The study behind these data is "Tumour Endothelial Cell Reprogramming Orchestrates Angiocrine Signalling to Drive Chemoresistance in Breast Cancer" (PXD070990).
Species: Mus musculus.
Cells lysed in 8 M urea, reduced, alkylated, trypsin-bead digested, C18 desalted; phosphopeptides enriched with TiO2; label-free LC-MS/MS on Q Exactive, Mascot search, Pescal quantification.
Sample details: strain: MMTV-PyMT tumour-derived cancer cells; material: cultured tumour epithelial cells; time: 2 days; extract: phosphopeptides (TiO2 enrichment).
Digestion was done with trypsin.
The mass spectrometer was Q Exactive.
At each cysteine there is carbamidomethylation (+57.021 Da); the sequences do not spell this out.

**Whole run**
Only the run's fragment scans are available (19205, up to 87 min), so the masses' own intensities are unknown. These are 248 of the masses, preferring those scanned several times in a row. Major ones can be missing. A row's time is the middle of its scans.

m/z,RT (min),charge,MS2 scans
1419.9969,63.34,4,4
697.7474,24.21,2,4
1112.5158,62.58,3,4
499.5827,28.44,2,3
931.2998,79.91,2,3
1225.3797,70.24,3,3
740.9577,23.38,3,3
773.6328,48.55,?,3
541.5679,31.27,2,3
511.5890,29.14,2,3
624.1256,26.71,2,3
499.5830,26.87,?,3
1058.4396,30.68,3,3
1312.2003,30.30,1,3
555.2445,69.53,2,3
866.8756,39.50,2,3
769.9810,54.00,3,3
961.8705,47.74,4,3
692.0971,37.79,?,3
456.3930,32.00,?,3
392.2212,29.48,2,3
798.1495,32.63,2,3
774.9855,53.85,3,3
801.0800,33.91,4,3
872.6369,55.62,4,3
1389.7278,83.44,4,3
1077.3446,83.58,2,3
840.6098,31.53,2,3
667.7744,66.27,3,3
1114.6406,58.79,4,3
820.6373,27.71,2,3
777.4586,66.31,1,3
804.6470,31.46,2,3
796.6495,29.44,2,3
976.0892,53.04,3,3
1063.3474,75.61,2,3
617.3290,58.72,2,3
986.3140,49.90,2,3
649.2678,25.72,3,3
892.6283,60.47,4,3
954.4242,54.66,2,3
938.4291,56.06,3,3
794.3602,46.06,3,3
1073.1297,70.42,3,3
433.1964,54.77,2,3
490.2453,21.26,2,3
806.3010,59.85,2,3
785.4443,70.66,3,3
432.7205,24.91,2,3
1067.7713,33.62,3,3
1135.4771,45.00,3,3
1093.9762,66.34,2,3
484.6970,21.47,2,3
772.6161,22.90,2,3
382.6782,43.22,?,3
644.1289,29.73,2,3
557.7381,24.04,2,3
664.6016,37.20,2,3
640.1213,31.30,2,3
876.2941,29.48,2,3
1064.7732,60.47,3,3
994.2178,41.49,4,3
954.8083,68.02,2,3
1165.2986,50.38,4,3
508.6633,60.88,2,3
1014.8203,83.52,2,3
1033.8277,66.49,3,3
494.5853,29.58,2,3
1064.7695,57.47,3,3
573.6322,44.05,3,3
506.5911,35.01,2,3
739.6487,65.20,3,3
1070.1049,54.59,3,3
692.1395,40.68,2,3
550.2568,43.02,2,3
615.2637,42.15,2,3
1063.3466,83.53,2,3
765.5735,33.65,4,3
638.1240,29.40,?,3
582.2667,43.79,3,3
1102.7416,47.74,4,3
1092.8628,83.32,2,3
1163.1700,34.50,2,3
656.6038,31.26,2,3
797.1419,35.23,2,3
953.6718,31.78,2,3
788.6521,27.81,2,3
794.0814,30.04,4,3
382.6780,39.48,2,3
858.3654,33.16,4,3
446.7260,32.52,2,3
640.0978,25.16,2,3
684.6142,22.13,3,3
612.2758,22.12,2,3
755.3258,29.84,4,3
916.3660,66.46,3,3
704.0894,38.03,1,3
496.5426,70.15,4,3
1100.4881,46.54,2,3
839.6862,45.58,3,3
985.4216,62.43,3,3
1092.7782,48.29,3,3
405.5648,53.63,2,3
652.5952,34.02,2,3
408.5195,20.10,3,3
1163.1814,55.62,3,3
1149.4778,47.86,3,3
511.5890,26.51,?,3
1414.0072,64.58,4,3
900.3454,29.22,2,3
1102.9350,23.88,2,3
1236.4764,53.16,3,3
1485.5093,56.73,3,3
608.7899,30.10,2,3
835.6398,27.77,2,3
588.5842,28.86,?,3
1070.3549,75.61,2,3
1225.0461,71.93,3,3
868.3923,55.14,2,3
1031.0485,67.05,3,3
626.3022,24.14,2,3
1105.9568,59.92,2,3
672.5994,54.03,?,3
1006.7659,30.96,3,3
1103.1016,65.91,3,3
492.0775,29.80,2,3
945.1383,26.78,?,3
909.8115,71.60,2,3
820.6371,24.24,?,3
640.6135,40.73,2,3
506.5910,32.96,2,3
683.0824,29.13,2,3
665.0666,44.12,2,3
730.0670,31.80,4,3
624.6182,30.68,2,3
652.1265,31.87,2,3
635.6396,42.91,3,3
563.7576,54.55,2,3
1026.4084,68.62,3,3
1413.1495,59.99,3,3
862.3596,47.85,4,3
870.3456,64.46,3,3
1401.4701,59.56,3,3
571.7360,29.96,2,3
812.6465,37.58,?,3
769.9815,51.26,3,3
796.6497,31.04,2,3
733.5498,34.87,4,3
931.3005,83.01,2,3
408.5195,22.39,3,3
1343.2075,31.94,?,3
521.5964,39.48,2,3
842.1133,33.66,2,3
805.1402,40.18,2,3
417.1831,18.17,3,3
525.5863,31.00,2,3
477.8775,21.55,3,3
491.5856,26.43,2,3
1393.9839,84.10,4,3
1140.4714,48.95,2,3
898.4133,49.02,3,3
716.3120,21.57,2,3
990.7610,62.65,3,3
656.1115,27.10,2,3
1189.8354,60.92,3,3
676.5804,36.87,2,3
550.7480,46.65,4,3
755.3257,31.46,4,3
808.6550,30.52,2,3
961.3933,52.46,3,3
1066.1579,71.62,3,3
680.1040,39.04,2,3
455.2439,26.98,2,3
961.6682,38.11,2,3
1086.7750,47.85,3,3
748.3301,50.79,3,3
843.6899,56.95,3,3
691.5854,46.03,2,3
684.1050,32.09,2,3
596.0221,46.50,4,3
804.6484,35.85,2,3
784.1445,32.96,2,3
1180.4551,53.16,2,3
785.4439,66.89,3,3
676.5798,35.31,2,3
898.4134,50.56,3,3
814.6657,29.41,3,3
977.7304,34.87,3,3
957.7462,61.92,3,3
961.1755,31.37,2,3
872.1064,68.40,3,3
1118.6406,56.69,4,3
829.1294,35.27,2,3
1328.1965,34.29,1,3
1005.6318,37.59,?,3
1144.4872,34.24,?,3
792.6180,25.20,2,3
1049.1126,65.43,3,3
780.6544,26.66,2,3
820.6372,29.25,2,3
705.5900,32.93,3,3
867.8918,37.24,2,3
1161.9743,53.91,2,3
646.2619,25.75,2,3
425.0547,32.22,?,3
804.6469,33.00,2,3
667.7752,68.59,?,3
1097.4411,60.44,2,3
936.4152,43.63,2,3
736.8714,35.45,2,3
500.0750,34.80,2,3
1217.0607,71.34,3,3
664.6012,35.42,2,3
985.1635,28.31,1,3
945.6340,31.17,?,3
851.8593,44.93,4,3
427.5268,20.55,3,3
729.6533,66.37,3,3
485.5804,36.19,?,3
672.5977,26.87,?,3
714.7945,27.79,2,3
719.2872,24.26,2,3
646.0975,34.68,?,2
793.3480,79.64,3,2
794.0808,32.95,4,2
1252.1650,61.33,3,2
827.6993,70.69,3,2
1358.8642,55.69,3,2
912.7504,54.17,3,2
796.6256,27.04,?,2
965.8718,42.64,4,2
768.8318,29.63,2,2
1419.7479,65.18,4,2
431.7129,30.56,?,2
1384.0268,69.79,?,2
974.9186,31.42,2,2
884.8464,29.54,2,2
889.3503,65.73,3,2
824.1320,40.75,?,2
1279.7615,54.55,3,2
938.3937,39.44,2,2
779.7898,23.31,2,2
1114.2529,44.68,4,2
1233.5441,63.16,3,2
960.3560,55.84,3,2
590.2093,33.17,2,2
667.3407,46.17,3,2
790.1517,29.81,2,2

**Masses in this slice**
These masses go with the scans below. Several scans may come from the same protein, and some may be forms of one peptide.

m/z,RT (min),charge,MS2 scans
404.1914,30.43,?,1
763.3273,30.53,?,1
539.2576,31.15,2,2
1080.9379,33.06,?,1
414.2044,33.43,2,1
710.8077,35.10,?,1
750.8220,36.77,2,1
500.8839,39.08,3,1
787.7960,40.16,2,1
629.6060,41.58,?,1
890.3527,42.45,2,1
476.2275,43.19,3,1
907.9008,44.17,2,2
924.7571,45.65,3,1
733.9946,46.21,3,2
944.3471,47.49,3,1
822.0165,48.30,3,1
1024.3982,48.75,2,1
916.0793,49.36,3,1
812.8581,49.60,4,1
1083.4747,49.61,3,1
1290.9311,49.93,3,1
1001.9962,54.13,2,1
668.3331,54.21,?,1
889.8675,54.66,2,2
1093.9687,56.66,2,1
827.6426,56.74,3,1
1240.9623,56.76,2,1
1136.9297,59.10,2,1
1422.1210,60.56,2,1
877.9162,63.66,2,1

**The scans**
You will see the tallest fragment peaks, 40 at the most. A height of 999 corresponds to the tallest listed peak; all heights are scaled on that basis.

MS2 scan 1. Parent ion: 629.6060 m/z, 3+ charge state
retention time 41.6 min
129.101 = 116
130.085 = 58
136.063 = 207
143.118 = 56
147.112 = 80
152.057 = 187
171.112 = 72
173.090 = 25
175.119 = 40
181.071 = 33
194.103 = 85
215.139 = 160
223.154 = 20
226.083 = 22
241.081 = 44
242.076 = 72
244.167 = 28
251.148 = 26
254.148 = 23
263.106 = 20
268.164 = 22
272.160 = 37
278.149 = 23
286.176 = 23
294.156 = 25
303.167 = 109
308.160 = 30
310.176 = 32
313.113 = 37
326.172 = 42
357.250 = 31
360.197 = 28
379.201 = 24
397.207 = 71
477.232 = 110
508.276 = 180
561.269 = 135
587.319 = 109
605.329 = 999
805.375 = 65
Best candidate: VATLNS(+79.97)EEENDPPTYK
Estimated confidence: strong
From: Vigilin (Hdlbp, Q8VDJ3)
What each peak is:
mz,ion
147.112,y1
310.176,y2
508.276,y4
605.329,y5
303.167,y5++
171.112,b2
272.160,b3
129.101,y1-H2O
130.085,y1-NH3
587.319,y5-H2O
254.148,b3-H2O
143.118,a2
244.167,a3
173.090,internal-AT
215.139,internal-TL
268.164,internal-ATL-H2O
286.176,internal-ATL

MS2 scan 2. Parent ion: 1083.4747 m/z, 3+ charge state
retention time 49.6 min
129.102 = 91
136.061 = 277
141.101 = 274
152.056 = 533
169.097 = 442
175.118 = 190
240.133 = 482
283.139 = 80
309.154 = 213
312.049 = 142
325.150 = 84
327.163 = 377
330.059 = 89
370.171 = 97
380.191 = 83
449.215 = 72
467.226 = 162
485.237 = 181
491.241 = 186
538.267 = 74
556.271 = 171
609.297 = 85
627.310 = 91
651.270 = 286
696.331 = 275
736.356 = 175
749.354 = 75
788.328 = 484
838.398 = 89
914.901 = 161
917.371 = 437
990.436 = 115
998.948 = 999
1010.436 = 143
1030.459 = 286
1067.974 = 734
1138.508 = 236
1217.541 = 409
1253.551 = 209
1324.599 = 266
Best candidate: PAASSAAAASAAASS(+79.97)PAGGGGEAQELLEHCGVCR
Estimated confidence: weak
Other contenders: PAASSAAAAS(+79.97)AAASSPAGGGGEAQELLEHCGVCR (very weak); PAASSAAAASAAAS(+79.97)SPAGGGGEAQELLEHCGVCR (very weak)
From: Transcription intermediary factor 1-beta (Trim28, Q62318)
What each peak is for the leading candidate:
mz,ion
175.118,y1
491.241,y4
651.270,y5
788.328,y6
917.371,y7
1030.459,y8
914.901,y17++
998.948,y19++
169.097,b2
240.133,b3
327.163,b4
485.237,b6
556.271,b7
627.310,b8
990.436,y19-NH3++
309.154,b4-H2O
467.226,b6-H2O
538.267,b7-H2O
609.297,b8-H2O
838.398,b11-H2O
141.101,a2
283.139,internal-PAGG
380.191,internal-LEH

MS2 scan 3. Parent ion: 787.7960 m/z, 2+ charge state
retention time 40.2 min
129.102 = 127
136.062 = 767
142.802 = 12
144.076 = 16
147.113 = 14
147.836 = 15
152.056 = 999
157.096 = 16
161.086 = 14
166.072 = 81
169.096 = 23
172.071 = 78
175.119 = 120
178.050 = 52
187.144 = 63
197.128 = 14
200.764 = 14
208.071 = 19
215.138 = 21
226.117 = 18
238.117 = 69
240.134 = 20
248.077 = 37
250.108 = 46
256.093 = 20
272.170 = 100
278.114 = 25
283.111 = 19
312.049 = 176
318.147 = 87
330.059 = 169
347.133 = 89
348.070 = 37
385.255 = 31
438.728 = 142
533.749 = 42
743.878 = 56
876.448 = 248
Best candidate: NYS(+79.97)SS(+79.97)PPCHLPR
Estimated confidence: weak
Other contenders: NYSS(+79.97)S(+79.97)PPCHLPR (very weak); NYS(+79.97)S(+79.97)SPPCHLPR (very weak)
From: Transcriptional repressor NF-X1 (Nfx1, B1AY10)
What each peak is for the leading candidate:
mz,ion
175.119,y1
272.170,y2
385.255,y3
876.448,y7
438.728,y7++
278.114,b2
347.133,b3-H3PO4

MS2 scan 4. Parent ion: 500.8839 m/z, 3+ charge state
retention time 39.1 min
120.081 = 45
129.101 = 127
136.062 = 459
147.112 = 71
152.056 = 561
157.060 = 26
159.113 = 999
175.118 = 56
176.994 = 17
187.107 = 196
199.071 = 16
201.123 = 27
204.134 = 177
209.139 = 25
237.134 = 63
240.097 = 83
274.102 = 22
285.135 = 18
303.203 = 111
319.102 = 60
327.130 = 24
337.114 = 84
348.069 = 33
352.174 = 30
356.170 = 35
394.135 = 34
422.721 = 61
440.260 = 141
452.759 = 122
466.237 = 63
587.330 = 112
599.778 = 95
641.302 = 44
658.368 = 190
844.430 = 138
Best candidate: SVES(+79.97)SSGEAFHVGK
Estimated confidence: moderate
Other contenders: SVESS(+79.97)SGEAFHVGK (very weak)
From: Alpha-2-HS-glycoprotein (AHSG, P12763, Bos taurus), a common contaminant
What each peak is for the leading candidate:
mz,ion
147.112,y1
204.134,y2
303.203,y3
440.260,y4
587.330,y5
658.368,y6
844.430,y8
422.721,y8++
466.237,y9++
187.107,b2
129.101,y1-H2O
159.113,a2
209.139,internal-HV-CO
237.134,internal-HV
274.102,internal-SGE
285.135,internal-FH
356.170,internal-AFH
120.081,imm F

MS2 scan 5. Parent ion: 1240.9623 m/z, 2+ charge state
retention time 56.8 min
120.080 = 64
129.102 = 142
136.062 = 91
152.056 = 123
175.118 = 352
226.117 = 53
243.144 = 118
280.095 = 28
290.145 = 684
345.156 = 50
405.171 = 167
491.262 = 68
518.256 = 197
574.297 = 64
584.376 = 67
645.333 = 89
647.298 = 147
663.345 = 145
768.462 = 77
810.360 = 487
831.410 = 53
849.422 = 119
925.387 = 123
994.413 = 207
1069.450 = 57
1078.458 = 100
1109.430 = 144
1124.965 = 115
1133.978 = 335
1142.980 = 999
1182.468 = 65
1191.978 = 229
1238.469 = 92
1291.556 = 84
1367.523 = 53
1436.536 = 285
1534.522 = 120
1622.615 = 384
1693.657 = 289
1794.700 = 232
Best candidate: KNTFTAWS(+79.97)EEDS(+79.97)DYEIDDR
Estimated confidence: very strong
From: La-related protein 1 (Larp1, Q6ZQ58)
What each peak is:
mz,ion
175.118,y1
290.145,y2
405.171,y3
518.256,y4
647.298,y5
810.360,y6
925.387,y7
243.144,b2
491.262,b4
663.345,b6
849.422,b7
994.413,y8-H3PO4
1109.430,y9-H3PO4
1238.469,y10-H3PO4
1367.523,y11-H3PO4
1534.522,y12-H3PO4
226.117,b2-NH3
574.297,b5-H2O
645.333,b6-H2O
831.410,b7-H2O
1291.556,b11-H3PO4
1191.978,prec-H3PO4++
120.080,imm F

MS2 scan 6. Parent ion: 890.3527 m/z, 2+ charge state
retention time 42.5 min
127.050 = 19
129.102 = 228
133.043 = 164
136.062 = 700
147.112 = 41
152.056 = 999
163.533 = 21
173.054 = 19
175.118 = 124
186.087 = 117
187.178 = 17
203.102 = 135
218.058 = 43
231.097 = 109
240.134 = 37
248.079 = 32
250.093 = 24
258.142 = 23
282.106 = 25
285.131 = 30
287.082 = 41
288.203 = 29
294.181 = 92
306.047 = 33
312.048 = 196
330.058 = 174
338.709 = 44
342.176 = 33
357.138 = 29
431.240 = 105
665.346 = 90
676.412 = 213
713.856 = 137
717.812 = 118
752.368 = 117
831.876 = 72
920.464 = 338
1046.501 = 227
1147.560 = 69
Best candidate: TECGSTGS(+79.97)PASSFHFK
Estimated confidence: strong
From: Eukaryotic elongation factor 2 kinase (Eef2k, O08796)
What each peak is:
mz,ion
147.112,y1
294.181,y2
431.240,y3
665.346,y5
752.368,y6
920.464,y8
231.097,b2
129.102,y1-H2O
1046.501,y10-H3PO4
1147.560,y11-H3PO4
203.102,a2
133.043,imm C(cam)

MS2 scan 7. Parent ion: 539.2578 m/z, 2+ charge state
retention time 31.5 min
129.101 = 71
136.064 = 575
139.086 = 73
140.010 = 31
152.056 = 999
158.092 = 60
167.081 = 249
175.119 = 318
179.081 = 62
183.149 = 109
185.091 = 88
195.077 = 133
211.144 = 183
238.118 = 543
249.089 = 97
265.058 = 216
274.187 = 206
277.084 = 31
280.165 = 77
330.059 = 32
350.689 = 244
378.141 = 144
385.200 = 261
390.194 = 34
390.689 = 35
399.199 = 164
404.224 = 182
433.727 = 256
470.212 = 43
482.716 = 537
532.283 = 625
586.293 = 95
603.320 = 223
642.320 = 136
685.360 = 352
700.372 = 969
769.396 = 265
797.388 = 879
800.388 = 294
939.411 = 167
Best candidate: LPS(+79.97)PAQTQR
Estimated confidence: very strong
From: MICAL-like protein 2 (Micall2, Q3TN34)
What each peak is:
mz,ion
175.119,y1
404.224,y3
532.283,y4
603.320,y5
700.372,y6
350.689,y6++
482.716,y8++
211.144,b2
378.141,b3
158.092,y1-NH3
586.293,y5-NH3
769.396,y7-H3PO4
385.200,y7-H3PO4++
433.727,y8-H3PO4++
280.165,b3-H3PO4
183.149,a2
265.058,internal-PS(+79.97)

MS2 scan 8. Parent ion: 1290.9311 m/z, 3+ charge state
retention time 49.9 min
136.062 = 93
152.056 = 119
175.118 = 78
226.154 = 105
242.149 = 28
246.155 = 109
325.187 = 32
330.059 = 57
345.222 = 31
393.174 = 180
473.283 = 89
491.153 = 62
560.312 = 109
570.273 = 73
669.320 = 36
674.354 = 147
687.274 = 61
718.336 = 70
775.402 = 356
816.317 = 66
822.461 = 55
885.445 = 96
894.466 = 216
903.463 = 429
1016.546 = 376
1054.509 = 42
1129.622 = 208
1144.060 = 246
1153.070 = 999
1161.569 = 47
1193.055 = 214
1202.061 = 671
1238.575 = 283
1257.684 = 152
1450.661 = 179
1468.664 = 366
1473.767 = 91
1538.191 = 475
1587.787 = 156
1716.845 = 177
Best candidate: ETPSCPKPVQDTQPPES(+79.97)PVENSEQLLQTNSGAVAR
Estimated confidence: strong
From: Mitochondrial antiviral-signaling protein (Mavs, Q8VCF0)
What each peak is:
mz,ion
175.118,y1
246.155,y2
345.222,y3
473.283,y5
560.312,y6
674.354,y7
775.402,y8
903.463,y9
1016.546,y10
1129.622,y11
1257.684,y12
1473.767,y14
1587.787,y15
1716.845,y16
1202.061,y22++
1468.664,b13
885.445,y9-H2O
1153.070,y22-H3PO4++
1193.055,y22-H2O++
1450.661,b13-H2O
226.154,internal-PK
242.149,internal-QL
325.187,internal-PVQ
491.153,internal-PPES(+79.97)
669.320,internal-PVQDTQ
687.274,internal-PPES(+79.97)PV

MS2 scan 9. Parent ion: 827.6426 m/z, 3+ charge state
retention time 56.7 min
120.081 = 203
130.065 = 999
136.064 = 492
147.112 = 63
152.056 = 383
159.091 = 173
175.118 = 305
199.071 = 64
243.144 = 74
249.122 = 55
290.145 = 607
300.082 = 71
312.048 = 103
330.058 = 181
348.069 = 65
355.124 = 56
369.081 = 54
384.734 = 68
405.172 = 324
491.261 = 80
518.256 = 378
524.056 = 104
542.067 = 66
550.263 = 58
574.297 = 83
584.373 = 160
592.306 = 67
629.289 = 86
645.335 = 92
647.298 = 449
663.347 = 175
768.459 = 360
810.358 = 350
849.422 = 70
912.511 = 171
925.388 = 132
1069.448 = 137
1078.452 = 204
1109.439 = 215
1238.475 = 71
Same neutral mass as scan 5, in a different charge state and at about the same time. Recurring here: scan 5's b7, y1, y2, y3, y4, y5, y6 and y7.
Best candidate: KNTFTAWS(+79.97)EEDS(+79.97)DYEIDDR
Estimated confidence: very strong
From: La-related protein 1 (Larp1, Q6ZQ58)
What each peak is:
mz,ion
175.118,y1
290.145,y2
405.172,y3
518.256,y4
647.298,y5
810.358,y6
925.388,y7
243.144,b2
491.261,b4
592.306,b5
663.347,b6
849.422,b7
629.289,y5-H2O
1109.439,y9-H3PO4
1238.475,y10-H3PO4
574.297,b5-H2O
645.335,b6-H2O
249.122,internal-TF
120.081,imm F
159.091,imm W

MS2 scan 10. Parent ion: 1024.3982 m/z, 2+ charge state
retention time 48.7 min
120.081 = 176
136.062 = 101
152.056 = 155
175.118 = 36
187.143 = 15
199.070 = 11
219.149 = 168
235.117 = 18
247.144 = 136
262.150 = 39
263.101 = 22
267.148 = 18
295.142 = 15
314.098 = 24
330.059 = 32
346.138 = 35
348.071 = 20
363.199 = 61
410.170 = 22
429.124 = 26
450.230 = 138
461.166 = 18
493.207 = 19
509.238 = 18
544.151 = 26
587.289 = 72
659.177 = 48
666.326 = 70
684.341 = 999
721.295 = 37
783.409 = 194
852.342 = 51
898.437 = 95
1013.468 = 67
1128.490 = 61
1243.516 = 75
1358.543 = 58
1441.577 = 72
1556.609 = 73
Best candidate: VFFDT(+79.97)DDDDDVPHSTSR
Estimated confidence: very strong
From: E3 ubiquitin-protein ligase Praja-1 (Pja1, O55176)
What each peak is:
mz,ion
175.118,y1
262.150,y2
363.199,y3
450.230,y4
587.289,y5
684.341,y6
783.409,y7
898.437,y8
1013.468,y9
1128.490,y10
1243.516,y11
1358.543,y12
247.144,b2
509.238,b4
666.326,y6-H2O
1441.577,y13-H3PO4
721.295,y13-H3PO4++
1556.609,y14-H3PO4
852.342,y15-H3PO4++
219.149,a2
235.117,internal-PH
263.101,internal-FD
267.148,internal-FF-CO
295.142,internal-FF
410.170,internal-FFD
120.081,imm F

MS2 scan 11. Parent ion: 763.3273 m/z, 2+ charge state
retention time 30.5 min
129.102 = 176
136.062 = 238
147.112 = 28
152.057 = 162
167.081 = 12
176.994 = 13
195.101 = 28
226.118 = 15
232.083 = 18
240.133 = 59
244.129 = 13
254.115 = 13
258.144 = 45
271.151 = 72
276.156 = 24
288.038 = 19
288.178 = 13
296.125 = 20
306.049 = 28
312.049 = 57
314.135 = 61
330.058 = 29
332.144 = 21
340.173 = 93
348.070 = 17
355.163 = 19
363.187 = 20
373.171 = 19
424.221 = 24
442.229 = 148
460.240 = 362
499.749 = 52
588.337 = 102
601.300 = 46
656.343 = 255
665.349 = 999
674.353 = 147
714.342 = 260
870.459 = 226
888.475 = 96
Best candidate: RNS(+79.97)SFS(+79.97)VKPSEK
Estimated confidence: weak
Other contenders: RNS(+79.97)S(+79.97)FSVKPSEK (very weak); RNSS(+79.97)FS(+79.97)VKPSEK (very weak)
From: DENN domain containing 4A (Dennd4a, E9Q8V6)
What each peak is for the leading candidate:
mz,ion
147.112,y1
276.156,y2
363.187,y3
460.240,y4
588.337,y5
271.151,b2
129.102,y1-H2O
258.144,y2-H2O
442.229,y4-H2O
340.173,b3-H3PO4
714.342,prec-H3PO4++
296.125,internal-PSE-H2O
314.135,internal-PSE

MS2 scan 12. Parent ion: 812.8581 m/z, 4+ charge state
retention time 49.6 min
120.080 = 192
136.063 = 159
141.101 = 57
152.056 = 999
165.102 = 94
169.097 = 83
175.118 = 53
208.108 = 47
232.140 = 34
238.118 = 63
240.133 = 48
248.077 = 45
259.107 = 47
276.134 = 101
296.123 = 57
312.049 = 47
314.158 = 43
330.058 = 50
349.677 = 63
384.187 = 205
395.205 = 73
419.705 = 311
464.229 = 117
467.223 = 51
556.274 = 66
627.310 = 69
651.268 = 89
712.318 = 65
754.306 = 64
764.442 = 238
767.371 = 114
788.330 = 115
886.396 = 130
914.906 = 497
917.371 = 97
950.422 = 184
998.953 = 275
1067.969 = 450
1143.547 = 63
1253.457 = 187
Best candidate: PAASSAAAAS(+79.97)AAASSPAGGGGEAQELLEHCGVCR
Estimated confidence: weak
Other contenders: PAASSAAAASAAASS(+79.97)PAGGGGEAQELLEHCGVCR (very weak); PAASSAAAASAAAS(+79.97)SPAGGGGEAQELLEHCGVCR (very weak)
From: Transcription intermediary factor 1-beta (Trim28, Q62318)
What each peak is for the leading candidate:
mz,ion
175.118,y1
651.268,y5
788.330,y6
917.371,y7
1143.547,y9
886.396,y16++
914.906,y17++
950.422,y18++
998.953,y19++
169.097,b2
240.133,b3
556.274,b7
627.310,b8
467.223,b6-H2O
767.371,b10-H3PO4
141.101,a2

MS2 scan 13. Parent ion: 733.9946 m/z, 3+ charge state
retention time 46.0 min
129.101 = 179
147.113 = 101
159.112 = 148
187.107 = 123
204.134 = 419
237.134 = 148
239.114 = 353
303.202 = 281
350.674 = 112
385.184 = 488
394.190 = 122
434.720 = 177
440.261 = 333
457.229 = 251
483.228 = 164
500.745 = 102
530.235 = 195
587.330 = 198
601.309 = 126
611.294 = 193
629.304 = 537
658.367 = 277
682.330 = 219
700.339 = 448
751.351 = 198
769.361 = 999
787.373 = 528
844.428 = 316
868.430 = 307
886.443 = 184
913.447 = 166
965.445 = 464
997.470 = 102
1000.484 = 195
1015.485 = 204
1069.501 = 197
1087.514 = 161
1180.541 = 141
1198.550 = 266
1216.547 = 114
Best candidate: HTFSGVASVESSS(+79.97)GEAFHVGK
Estimated confidence: strong
From: Alpha-2-HS-glycoprotein (AHSG, P12763, Bos taurus), a common contaminant
What each peak is:
mz,ion
147.113,y1
204.134,y2
303.202,y3
440.261,y4
587.330,y5
658.367,y6
844.428,y8
239.114,b2
530.235,b5
629.304,b6
700.339,b7
350.674,b7++
787.373,b8
394.190,b8++
886.443,b9
1015.485,b10
129.101,y1-H2O
187.107,y2-NH3
913.447,y9-H3PO4
457.229,y9-H3PO4++
1000.484,y10-H3PO4
500.745,y10-H3PO4++
1087.514,y11-H3PO4
1216.547,y12-H3PO4
611.294,b6-H2O
682.330,b7-H2O
769.361,b8-H2O
385.184,b8-H2O++
868.430,b9-H2O
434.720,b9-H2O++
997.470,b10-H2O
601.309,a6
237.134,internal-HV

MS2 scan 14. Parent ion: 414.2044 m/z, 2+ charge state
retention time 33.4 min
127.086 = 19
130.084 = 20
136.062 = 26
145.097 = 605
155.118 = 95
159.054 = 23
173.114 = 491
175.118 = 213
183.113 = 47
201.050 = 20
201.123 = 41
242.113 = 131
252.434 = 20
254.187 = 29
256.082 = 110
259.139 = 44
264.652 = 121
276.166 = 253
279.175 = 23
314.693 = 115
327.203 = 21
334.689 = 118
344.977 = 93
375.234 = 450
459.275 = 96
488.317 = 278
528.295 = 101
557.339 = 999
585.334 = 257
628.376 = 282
Best candidate: TAS(+79.97)LVTR
Estimated confidence: very strong
From: Serine/threonine-protein kinase TAO1 (Taok1, Q5F2E8)
What each peak is:
mz,ion
175.118,y1
276.166,y2
375.234,y3
488.317,y4
259.139,y2-NH3
557.339,y5-H3PO4
279.175,y5-H3PO4++
628.376,y6-H3PO4
314.693,y6-H3PO4++
242.113,b3-H3PO4
145.097,a2
183.113,internal-VT-H2O
201.123,internal-VT

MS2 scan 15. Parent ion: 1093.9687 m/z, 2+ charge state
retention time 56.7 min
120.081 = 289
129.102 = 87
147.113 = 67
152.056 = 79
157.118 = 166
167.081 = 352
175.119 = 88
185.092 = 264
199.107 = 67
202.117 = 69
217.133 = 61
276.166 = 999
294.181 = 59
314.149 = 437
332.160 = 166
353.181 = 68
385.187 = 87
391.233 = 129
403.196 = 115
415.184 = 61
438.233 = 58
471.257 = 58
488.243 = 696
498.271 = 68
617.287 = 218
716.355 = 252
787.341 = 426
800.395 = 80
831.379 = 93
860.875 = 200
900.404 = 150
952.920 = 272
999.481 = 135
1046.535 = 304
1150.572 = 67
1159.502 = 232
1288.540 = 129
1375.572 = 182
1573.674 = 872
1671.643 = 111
Best candidate: ALPSFPTSECVS(+79.97)DVEPDTR
Estimated confidence: very strong
From: ATP-dependent RNA helicase DDX54 (Ddx54, Q8K4L0)
What each peak is:
mz,ion
175.119,y1
276.166,y2
488.243,y4
617.287,y5
716.355,y6
831.379,y7
1671.643,y14
900.404,y8-H3PO4
999.481,y9-H3PO4
1159.502,y10-H3PO4
1288.540,y11-H3PO4
1375.572,y12-H3PO4
1573.674,y14-H3PO4
787.341,y14-H3PO4++
860.875,y15-H3PO4++
952.920,y17-H3PO4++
498.271,b5-H2O
167.081,internal-PS-H2O
185.092,internal-PS
199.107,internal-PT
314.149,internal-PSF-H2O
332.160,internal-PSF
415.184,internal-PTSE
120.081,imm F

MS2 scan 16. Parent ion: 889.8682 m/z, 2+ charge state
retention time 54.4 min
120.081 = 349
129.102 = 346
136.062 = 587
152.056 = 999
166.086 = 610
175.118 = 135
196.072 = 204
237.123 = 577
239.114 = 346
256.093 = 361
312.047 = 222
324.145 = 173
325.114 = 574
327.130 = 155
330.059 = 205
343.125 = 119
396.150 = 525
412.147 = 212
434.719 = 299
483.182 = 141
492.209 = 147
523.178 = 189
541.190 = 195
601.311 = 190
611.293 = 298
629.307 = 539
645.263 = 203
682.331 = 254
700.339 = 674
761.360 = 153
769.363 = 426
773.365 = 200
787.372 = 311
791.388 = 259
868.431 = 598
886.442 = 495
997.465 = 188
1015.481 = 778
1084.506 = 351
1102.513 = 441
Against scan 13, this peptide measures about 421.24 Da lighter. Shared peaks include scan 13's b2, b6, b7, b8, b9 and b10. Shifted by that mass: that scan's y5 to 166.086 (y1 here), y6 to 237.123 (y2 here).
Best candidate: HTFSGVASVESSS(+79.97)GEAF
Estimated confidence: strong
Other contenders: HTFSGVASVESS(+79.97)SGEAF (very weak)
From: Alpha-2-HS-glycoprotein (AHSG, P12763, Bos taurus), a common contaminant
What each peak is for the leading candidate:
mz,ion
166.086,y1
237.123,y2
239.114,b2
629.307,b6
700.339,b7
787.372,b8
886.442,b9
1015.481,b10
1102.513,b11
492.209,y5-H3PO4
611.293,b6-H2O
682.331,b7-H2O
769.363,b8-H2O
868.431,b9-H2O
434.719,b9-H2O++
997.465,b10-H2O
1084.506,b11-H2O
601.311,a6
120.081,imm F

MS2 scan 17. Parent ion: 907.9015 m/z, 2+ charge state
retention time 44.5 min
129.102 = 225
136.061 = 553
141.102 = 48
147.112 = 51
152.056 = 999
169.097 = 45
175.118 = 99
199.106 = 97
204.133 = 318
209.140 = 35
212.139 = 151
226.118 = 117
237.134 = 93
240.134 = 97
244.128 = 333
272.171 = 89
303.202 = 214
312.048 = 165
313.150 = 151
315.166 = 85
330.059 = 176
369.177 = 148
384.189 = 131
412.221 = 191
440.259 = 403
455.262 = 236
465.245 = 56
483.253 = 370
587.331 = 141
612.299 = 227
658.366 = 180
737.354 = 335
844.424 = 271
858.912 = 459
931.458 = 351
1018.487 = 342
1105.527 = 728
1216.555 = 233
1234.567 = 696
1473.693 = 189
Relative to scan 13, this peptide measures about 385.17 Da lighter. The peaks in common include that scan's y1, y2, y3, y4, y5, y6 and y8. Shifted by that mass: that scan's b6 to 244.128 (b3 here), b7 to 315.166 (b4 here).
Best candidate: SGVAS(+79.97)VESSSGEAFHVGK
Estimated confidence: very strong
From: Alpha-2-HS-glycoprotein (AHSG, P12763, Bos taurus), a common contaminant
What each peak is:
mz,ion
147.112,y1
204.133,y2
303.202,y3
440.259,y4
587.331,y5
658.366,y6
844.424,y8
931.458,y9
1018.487,y10
1105.527,y11
1234.567,y12
244.128,b3
315.166,b4
129.102,y1-H2O
1216.555,y12-H2O
1473.693,y15-H3PO4
737.354,y15-H3PO4++
226.118,b3-H2O
384.189,b5-H3PO4
483.253,b6-H3PO4
612.299,b7-H3PO4
858.912,prec-H3PO4++
209.140,internal-HV-CO
237.134,internal-HV

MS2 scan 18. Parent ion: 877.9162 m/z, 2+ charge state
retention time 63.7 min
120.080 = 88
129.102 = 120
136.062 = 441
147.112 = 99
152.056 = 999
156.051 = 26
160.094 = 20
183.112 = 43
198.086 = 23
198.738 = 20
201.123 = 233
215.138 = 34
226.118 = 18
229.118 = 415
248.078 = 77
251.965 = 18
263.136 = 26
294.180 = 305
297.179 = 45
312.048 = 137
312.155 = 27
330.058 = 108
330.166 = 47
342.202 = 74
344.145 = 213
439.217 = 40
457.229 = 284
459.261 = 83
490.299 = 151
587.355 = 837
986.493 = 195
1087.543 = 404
Best candidate: LDLDLTS(+79.97)DSQPPVFK
Estimated confidence: weak
Other contenders: LDLDLTSDS(+79.97)QPPVFK (weak)
From: Transcription intermediary factor 1-beta (Trim28, Q62318)
What each peak is for the leading candidate:
mz,ion
147.112,y1
294.180,y2
490.299,y4
587.355,y5
229.118,b2
342.202,b3
457.229,b4
129.102,y1-H2O
986.493,y9-H3PO4
1087.543,y10-H3PO4
439.217,b4-H2O
201.123,a2
215.138,internal-LT
226.118,internal-QP
312.155,internal-DLT-H2O
330.166,internal-DLT
344.145,internal-DLD
120.080,imm F

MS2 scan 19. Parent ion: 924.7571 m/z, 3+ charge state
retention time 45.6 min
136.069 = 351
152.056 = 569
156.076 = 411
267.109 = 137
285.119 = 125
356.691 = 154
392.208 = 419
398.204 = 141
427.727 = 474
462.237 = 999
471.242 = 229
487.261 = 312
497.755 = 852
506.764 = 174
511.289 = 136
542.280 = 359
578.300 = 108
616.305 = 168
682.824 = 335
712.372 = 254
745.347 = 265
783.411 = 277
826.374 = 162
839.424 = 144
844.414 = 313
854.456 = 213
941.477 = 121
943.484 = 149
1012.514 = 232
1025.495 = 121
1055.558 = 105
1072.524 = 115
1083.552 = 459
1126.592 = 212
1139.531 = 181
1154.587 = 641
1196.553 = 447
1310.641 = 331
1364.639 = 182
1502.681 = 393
Best candidate: RPAASSAAAASAAASS(+79.97)PAGGGGEAQELLEH
Estimated confidence: strong
Other contenders: RPAASSAAAASAAAS(+79.97)SPAGGGGEAQELLEH (very weak)
From: Transcription intermediary factor 1-beta (Trim28, Q62318)
What each peak is for the leading candidate:
mz,ion
156.076,y1
285.119,y2
398.204,y3
511.289,y4
839.424,y7
1025.495,y9
1139.531,y11
1196.553,y12
1364.639,y14
682.824,y14++
712.372,b8
356.691,b8++
783.411,b9
392.208,b9++
427.727,b10++
941.477,b11
471.242,b11++
1012.514,b12
506.764,b12++
1083.552,b13
542.280,b13++
1154.587,b14
267.109,y2-H2O
462.237,b11-H2O++
497.755,b12-H2O++
1310.641,b16-H3PO4
1055.558,a13
1126.592,a14

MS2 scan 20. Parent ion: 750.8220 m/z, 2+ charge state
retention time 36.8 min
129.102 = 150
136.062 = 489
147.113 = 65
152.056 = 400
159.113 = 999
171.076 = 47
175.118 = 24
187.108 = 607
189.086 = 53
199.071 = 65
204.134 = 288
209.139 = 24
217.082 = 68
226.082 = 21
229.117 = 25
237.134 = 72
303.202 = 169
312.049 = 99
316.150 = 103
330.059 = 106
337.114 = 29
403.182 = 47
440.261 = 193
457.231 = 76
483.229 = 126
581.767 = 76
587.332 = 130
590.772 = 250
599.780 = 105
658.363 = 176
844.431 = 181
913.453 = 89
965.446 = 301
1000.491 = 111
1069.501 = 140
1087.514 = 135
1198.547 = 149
Compared with scan 17, this peptide measures about 314.16 Da lighter. Shared peaks include scan 17's y1, y2, y3, y4, y5, y6 and y8.
Best candidate: SVESSS(+79.97)GEAFHVGK
Estimated confidence: strong
From: Alpha-2-HS-glycoprotein (AHSG, P12763, Bos taurus), a common contaminant
What each peak is:
mz,ion
147.113,y1
204.134,y2
303.202,y3
440.261,y4
587.332,y5
658.363,y6
844.431,y8
187.108,b2
316.150,b3
403.182,b4
129.102,y1-H2O
913.453,y9-H3PO4
457.231,y9-H3PO4++
1000.491,y10-H3PO4
1087.514,y11-H3PO4
159.113,a2
189.086,internal-ES-CO
199.071,internal-ES-H2O
209.139,internal-HV-CO
217.082,internal-ES
229.117,internal-VE
237.134,internal-HV

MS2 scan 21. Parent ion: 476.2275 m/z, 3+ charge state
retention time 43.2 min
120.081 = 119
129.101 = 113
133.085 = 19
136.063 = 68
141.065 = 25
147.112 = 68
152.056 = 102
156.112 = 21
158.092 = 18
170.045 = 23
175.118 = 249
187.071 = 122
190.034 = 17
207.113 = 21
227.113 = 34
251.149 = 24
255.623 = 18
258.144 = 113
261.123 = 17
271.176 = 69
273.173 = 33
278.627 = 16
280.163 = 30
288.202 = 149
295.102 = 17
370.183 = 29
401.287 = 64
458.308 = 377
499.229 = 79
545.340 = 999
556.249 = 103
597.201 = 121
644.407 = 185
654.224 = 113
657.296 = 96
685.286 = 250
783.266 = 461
Best candidate: SRS(+79.97)GEGEVSGLLR
Estimated confidence: strong
Other contenders: S(+79.97)RSGEGEVSGLLR (very weak)
From: Transcription intermediary factor 1-beta (Trim28, Q62318)
What each peak is for the leading candidate:
mz,ion
175.118,y1
288.202,y2
401.287,y3
458.308,y4
545.340,y5
273.173,y5++
644.407,y6
597.201,b5
654.224,b6
783.266,b7
158.092,y1-NH3
271.176,y2-NH3
227.113,b2-NH3
370.183,b4-H3PO4
499.229,b5-H3PO4
556.249,b6-H3PO4
278.627,b6-H3PO4++
685.286,b7-H3PO4
187.071,internal-GE
258.144,internal-SGL

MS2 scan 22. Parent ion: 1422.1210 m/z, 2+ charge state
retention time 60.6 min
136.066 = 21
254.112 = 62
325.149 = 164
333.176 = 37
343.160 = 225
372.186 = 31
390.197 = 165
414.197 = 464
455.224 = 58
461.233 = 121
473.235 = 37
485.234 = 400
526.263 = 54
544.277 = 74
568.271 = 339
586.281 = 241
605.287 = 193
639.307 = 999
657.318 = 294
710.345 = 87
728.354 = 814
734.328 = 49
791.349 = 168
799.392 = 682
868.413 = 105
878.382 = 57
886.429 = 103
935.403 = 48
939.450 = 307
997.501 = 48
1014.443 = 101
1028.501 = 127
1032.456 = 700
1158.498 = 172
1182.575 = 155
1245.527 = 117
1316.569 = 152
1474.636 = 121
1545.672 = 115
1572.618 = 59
Best candidate: (+42.01)-AASAAATAAASAATAASAASGS(+79.97)PGSGEGSAGGEK
Estimated confidence: strong
From: Transcription intermediary factor 1-beta (Trim28, Q62318)
What each peak is:
mz,ion
333.176,y3
390.197,y4
461.233,y5
605.287,y7
734.328,y8
791.349,y9
878.382,y10
935.403,y11
1032.456,y12
1572.618,y18
343.160,b4
414.197,b5
485.234,b6
586.281,b7
657.318,b8
728.354,b9
799.392,b10
886.429,b11
1028.501,b13
372.186,y4-H2O
1014.443,y12-H2O
1158.498,y14-H3PO4
1245.527,y15-H3PO4
1316.569,y16-H3PO4
1474.636,y18-H3PO4
1545.672,y19-H3PO4
254.112,b3-H2O
325.149,b4-H2O
568.271,b7-H2O
639.307,b8-H2O
710.345,b9-H2O
868.413,b11-H2O
939.450,b12-H2O
1182.575,b15-H2O

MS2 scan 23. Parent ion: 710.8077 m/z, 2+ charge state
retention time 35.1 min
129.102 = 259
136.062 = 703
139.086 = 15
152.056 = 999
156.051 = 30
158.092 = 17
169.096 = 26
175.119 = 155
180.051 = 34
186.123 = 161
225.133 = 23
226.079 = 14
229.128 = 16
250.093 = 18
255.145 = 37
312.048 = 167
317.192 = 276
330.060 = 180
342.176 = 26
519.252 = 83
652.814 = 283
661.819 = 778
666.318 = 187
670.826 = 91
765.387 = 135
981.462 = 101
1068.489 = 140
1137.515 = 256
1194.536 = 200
Best candidate: KGS(+79.97)SSEVFSDAAR
Estimated confidence: strong
Other contenders: KGSS(+79.97)SEVFSDAAR (very weak)
From: Rho GTPase-activating protein 21 (Arhgap21, Q6DFV3)
What each peak is for the leading candidate:
mz,ion
175.119,y1
317.192,y3
519.252,y5
666.318,y6
765.387,y7
981.462,y9
1068.489,y10
186.123,b2
158.092,y1-NH3
229.128,y2-NH3
1137.515,y11-H3PO4
1194.536,y12-H3PO4
169.096,b2-NH3
255.145,b3-H3PO4
342.176,b4-H3PO4
661.819,prec-H3PO4++

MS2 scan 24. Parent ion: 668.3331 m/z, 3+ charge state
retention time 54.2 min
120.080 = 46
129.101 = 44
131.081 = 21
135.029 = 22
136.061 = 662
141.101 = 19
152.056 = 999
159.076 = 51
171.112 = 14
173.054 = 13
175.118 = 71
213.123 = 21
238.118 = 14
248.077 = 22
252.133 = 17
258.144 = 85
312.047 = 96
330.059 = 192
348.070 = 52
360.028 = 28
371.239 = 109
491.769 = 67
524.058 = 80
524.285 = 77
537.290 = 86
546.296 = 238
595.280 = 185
Best candidate: SAVLDSGLAPPGEAVTS(+79.97)PVR
Estimated confidence: moderate
Other contenders: SAVLDSGLAPPGEAVT(+79.97)SPVR (very weak)
From: MICAL-like protein 2 (Micall2, Q3TN34)
What each peak is for the leading candidate:
mz,ion
175.118,y1
371.239,y3
595.280,y11++
159.076,b2
258.144,b3
546.296,y11-H3PO4++
131.081,a2
252.133,internal-PPG

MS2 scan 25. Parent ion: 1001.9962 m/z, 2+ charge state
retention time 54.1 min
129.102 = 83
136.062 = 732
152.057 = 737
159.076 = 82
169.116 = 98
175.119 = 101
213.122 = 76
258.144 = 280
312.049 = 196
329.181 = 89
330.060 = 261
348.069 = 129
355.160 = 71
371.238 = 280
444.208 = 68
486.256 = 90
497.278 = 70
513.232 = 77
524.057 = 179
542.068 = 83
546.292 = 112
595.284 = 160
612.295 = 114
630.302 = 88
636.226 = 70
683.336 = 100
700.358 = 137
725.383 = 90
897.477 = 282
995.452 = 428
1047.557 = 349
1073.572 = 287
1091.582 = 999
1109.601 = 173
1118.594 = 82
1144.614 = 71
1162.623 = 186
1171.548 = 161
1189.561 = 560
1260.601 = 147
Best candidate: SAVLDSGLAPPGEAVTS(+79.97)PVR
Estimated confidence: strong
Other contenders: SAVLDSGLAPPGEAVT(+79.97)SPVR (very weak)
From: MICAL-like protein 2 (Micall2, Q3TN34)
What each peak is for the leading candidate:
mz,ion
175.119,y1
371.238,y3
995.452,y9
1189.561,y11
595.284,y11++
1260.601,y12
159.076,b2
258.144,b3
486.256,b5
630.302,b7
897.477,y9-H3PO4
1091.582,y11-H3PO4
1171.548,y11-H2O
546.292,y11-H3PO4++
1162.623,y12-H3PO4
612.295,b7-H2O
725.383,b8-H2O
329.181,internal-SGLA
355.160,internal-PGEA

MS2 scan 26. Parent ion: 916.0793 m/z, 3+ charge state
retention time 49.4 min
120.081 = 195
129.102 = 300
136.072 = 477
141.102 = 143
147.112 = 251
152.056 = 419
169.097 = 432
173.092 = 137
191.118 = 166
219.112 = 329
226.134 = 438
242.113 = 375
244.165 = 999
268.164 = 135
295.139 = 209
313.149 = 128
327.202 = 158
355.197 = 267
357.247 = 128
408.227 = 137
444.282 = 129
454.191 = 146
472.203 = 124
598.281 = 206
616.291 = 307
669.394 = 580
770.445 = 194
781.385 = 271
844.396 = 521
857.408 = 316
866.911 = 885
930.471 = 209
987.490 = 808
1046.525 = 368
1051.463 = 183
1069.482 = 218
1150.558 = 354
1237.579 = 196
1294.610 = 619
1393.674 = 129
Best candidate: TASISSS(+79.97)PSEGTPAVGSYGCTPQSLPK
Estimated confidence: weak
Other contenders: TAS(+79.97)ISSSPSEGTPAVGSYGCTPQSLPK (very weak); TASISS(+79.97)SPSEGTPAVGSYGCTPQSLPK (very weak); TASISSSPSEGT(+79.97)PAVGSYGCTPQSLPK (very weak)
From: La-related protein 1 (Larp1, Q6ZQ58)
What each peak is for the leading candidate:
mz,ion
147.112,y1
244.165,y2
357.247,y3
444.282,y4
669.394,y6
770.445,y7
930.471,y8
987.490,y9
1150.558,y10
1237.579,y11
1294.610,y12
1393.674,y13
781.385,y15++
173.092,b2
129.102,y1-H2O
242.113,b3-H2O
355.197,b4-H2O
616.291,b7-H3PO4
141.102,internal-PA-CO
169.097,internal-PA
268.164,internal-PAV
295.139,internal-PQS-H2O
313.149,internal-PQS
472.203,internal-PSEGT

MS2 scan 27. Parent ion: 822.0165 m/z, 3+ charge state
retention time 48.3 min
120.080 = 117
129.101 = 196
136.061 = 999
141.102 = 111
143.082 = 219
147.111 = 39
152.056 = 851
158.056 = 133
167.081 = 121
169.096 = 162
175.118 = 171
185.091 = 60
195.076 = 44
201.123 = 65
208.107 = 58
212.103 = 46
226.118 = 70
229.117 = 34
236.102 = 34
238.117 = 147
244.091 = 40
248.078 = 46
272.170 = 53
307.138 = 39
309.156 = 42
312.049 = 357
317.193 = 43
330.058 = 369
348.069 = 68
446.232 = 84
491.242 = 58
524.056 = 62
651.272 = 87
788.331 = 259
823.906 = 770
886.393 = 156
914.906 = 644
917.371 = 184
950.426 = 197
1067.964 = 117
Best candidate: AAASS(+79.97)PAGGGGEAQELLEHCGVCR
Estimated confidence: weak
Other contenders: AAAS(+79.97)SPAGGGGEAQELLEHCGVCR (very weak)
From: Transcription intermediary factor 1-beta (Trim28, Q62318)
What each peak is for the leading candidate:
mz,ion
175.118,y1
491.242,y4
651.272,y5
788.331,y6
917.371,y7
886.393,y16++
914.906,y17++
950.426,y18++
143.082,b2
226.118,internal-PAG
244.091,internal-GGE

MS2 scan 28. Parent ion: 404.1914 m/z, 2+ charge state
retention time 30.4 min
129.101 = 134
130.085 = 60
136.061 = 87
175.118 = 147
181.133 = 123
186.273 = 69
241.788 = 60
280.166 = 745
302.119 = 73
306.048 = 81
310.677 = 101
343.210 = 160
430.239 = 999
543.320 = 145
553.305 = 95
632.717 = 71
Best candidate: S(+79.97)PLSPAR
Estimated confidence: very strong
From: MICAL-like protein 2 (Micall2, Q3TN34)
What each peak is:
mz,ion
175.118,y1
343.210,y3
430.239,y4
543.320,y5
280.166,b3-H3PO4

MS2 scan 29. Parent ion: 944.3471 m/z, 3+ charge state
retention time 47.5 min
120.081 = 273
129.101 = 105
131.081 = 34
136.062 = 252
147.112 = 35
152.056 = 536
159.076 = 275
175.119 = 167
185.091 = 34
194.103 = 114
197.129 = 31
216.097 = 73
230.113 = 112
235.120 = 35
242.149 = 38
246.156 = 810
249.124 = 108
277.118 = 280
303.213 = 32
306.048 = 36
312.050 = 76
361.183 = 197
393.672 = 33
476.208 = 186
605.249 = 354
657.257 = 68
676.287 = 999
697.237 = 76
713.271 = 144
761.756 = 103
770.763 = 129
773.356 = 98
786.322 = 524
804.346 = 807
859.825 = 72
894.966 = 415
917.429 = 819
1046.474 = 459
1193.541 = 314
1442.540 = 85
Best candidate: TGASQGRDS(+79.97)DS(+79.97)DDGEFEIQAEDDAR
Estimated confidence: moderate
Other contenders: TGAS(+79.97)QGRDSDS(+79.97)DDGEFEIQAEDDAR (very weak); TGAS(+79.97)QGRDS(+79.97)DSDDGEFEIQAEDDAR (very weak)
From: ATP-dependent RNA helicase DDX54 (Ddx54, Q8K4L0)
What each peak is for the leading candidate:
mz,ion
175.119,y1
246.156,y2
361.183,y3
476.208,y4
605.249,y5
676.287,y6
804.346,y7
917.429,y8
1046.474,y9
1193.541,y10
159.076,b2
230.113,b3
773.356,b8
393.672,y7-H2O++
770.763,b15-H3PO4++
131.081,a2
216.097,internal-SQ
242.149,internal-IQ
249.124,internal-EF-CO
277.118,internal-EF
120.081,imm F

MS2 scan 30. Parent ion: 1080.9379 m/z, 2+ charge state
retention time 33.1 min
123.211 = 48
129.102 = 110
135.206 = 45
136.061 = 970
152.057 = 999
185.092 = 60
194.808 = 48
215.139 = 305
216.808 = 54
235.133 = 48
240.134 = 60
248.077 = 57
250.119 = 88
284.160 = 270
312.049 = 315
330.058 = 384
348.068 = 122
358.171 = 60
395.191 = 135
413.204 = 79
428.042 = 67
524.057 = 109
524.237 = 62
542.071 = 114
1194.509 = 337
Best candidate: AAQSPQQHSSGDPTEEES(+79.97)PV
Estimated confidence: strong
From: Monocarboxylate transporter 1 (Slc16a1, P53986)
What each peak is:
mz,ion
215.139,y2
358.171,b4
1194.509,b12
284.160,y3-H3PO4
413.204,y4-H3PO4

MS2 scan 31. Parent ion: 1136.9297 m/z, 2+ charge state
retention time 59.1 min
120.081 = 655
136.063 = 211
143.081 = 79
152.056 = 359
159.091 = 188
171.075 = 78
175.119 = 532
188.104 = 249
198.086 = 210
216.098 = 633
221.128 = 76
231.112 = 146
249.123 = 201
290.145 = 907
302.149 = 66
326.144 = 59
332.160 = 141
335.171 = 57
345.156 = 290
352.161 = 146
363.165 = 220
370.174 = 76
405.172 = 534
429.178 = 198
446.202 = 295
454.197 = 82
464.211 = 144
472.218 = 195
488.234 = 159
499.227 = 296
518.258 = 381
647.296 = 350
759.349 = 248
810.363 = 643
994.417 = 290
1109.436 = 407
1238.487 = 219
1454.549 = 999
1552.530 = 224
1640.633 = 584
Against scan 9, the neutral mass is about 208.06 Da lighter. Shared peaks include that scan's y1, y2, y3, y4, y5 and y6.
Best candidate: NTFTAWSEEDS(+79.97)DYEIDDR
Estimated confidence: very strong
From: La-related protein 1 (Larp1, Q6ZQ58)
What each peak is:
mz,ion
175.119,y1
290.145,y2
405.172,y3
518.258,y4
647.296,y5
810.363,y6
1552.530,y12
216.098,b2
363.165,b3
464.211,b4
994.417,y8-H3PO4
1109.436,y9-H3PO4
1238.487,y10-H3PO4
1454.549,y12-H3PO4
1640.633,y13-H3PO4
198.086,b2-H2O
345.156,b3-H2O
446.202,b4-H2O
188.104,a2
335.171,a3
221.128,internal-TF-CO
231.112,internal-TF-H2O
249.123,internal-TF
120.081,imm F
159.091,imm W

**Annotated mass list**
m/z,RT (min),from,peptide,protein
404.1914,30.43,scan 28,S(+79.97)PLSPAR,Micall2
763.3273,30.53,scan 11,RNS(+79.97)SFS(+79.97)VKPSEK (site uncertain),Dennd4a
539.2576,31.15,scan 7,LPS(+79.97)PAQTQR,Micall2
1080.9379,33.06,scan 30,AAQSPQQHSSGDPTEEES(+79.97)PV,Slc16a1
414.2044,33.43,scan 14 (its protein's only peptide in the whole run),TAS(+79.97)LVTR,Taok1 (rests on one peptide)
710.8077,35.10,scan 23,KGS(+79.97)SSEVFSDAAR (site uncertain),Arhgap21
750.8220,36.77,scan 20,SVESSS(+79.97)GEAFHVGK,"AHSG of Bos taurus, a contaminant"
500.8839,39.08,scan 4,SVES(+79.97)SSGEAFHVGK (site uncertain),"AHSG of Bos taurus, a contaminant"
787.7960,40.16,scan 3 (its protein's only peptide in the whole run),NYS(+79.97)SS(+79.97)PPCHLPR (site uncertain),Nfx1 (rests on one peptide)
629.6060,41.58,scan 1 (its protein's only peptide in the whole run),VATLNS(+79.97)EEENDPPTYK,Hdlbp (rests on one peptide)
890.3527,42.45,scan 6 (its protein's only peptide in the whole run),TECGSTGS(+79.97)PASSFHFK,Eef2k (rests on one peptide)
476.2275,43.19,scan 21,SRS(+79.97)GEGEVSGLLR (site uncertain),Trim28
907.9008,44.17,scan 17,SGVAS(+79.97)VESSSGEAFHVGK,"AHSG of Bos taurus, a contaminant"
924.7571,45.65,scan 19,RPAASSAAAASAAASS(+79.97)PAGGGGEAQELLEH (site uncertain),Trim28
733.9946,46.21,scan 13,HTFSGVASVESSS(+79.97)GEAFHVGK,"AHSG of Bos taurus, a contaminant"
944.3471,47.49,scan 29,TGASQGRDS(+79.97)DS(+79.97)DDGEFEIQAEDDAR (site uncertain),Ddx54
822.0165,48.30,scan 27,AAASS(+79.97)PAGGGGEAQELLEHCGVCR (site uncertain),Trim28
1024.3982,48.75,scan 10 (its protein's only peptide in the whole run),VFFDT(+79.97)DDDDDVPHSTSR,Pja1 (rests on one peptide)
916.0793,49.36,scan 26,TASISSS(+79.97)PSEGTPAVGSYGCTPQSLPK (site uncertain),Larp1
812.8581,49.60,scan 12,PAASSAAAAS(+79.97)AAASSPAGGGGEAQELLEHCGVCR (site uncertain),Trim28
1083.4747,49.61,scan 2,PAASSAAAASAAASS(+79.97)PAGGGGEAQELLEHCGVCR (site uncertain),Trim28
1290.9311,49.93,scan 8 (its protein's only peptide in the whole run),ETPSCPKPVQDTQPPES(+79.97)PVENSEQLLQTNSGAVAR,Mavs (rests on one peptide)
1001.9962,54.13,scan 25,SAVLDSGLAPPGEAVTS(+79.97)PVR (site uncertain),Micall2
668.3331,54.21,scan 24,SAVLDSGLAPPGEAVTS(+79.97)PVR (site uncertain),Micall2
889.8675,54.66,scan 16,HTFSGVASVESSS(+79.97)GEAF (site uncertain),"AHSG of Bos taurus, a contaminant"
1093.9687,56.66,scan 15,ALPSFPTSECVS(+79.97)DVEPDTR,Ddx54
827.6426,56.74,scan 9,KNTFTAWS(+79.97)EEDS(+79.97)DYEIDDR,Larp1
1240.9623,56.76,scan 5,KNTFTAWS(+79.97)EEDS(+79.97)DYEIDDR,Larp1
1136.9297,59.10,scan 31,NTFTAWSEEDS(+79.97)DYEIDDR,Larp1
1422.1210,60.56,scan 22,(+42.01)-AASAAATAAASAATAASAASGS(+79.97)PGSGEGSAGGEK,Trim28
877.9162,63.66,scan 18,LDLDLTS(+79.97)DSQPPVFK (site uncertain),Trim28

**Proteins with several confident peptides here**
- Scans 2, 12, 18, 19, 21, 22 and 27: 6 peptides of Transcription intermediary factor 1-beta (Trim28, Q62318). These scans cover residues 2-70, 471-483 and 493-507 of its 834 residues.
- Scans 4, 13, 16, 17 and 20: 4 peptides of Alpha-2-HS-glycoprotein (AHSG, P12763, Bos taurus), a common contaminant. These scans cover residues 313-333 of its 359 residues.
- Scans 5, 9, 26 and 31: 3 peptides of La-related protein 1 (Larp1, Q6ZQ58). These scans cover residues 597-615 and 822-848 of its 1072 residues.
- Scans 7, 24, 25 and 28: 3 peptides of MICAL-like protein 2 (Micall2, Q3TN34). These scans cover residues 141-156 and 816-835 of its 1009 residues.
- Scans 15 and 29: 2 peptides of ATP-dependent RNA helicase DDX54 (Ddx54, Q8K4L0). These scans cover residues 30-54 and 63-81 of its 874 residues.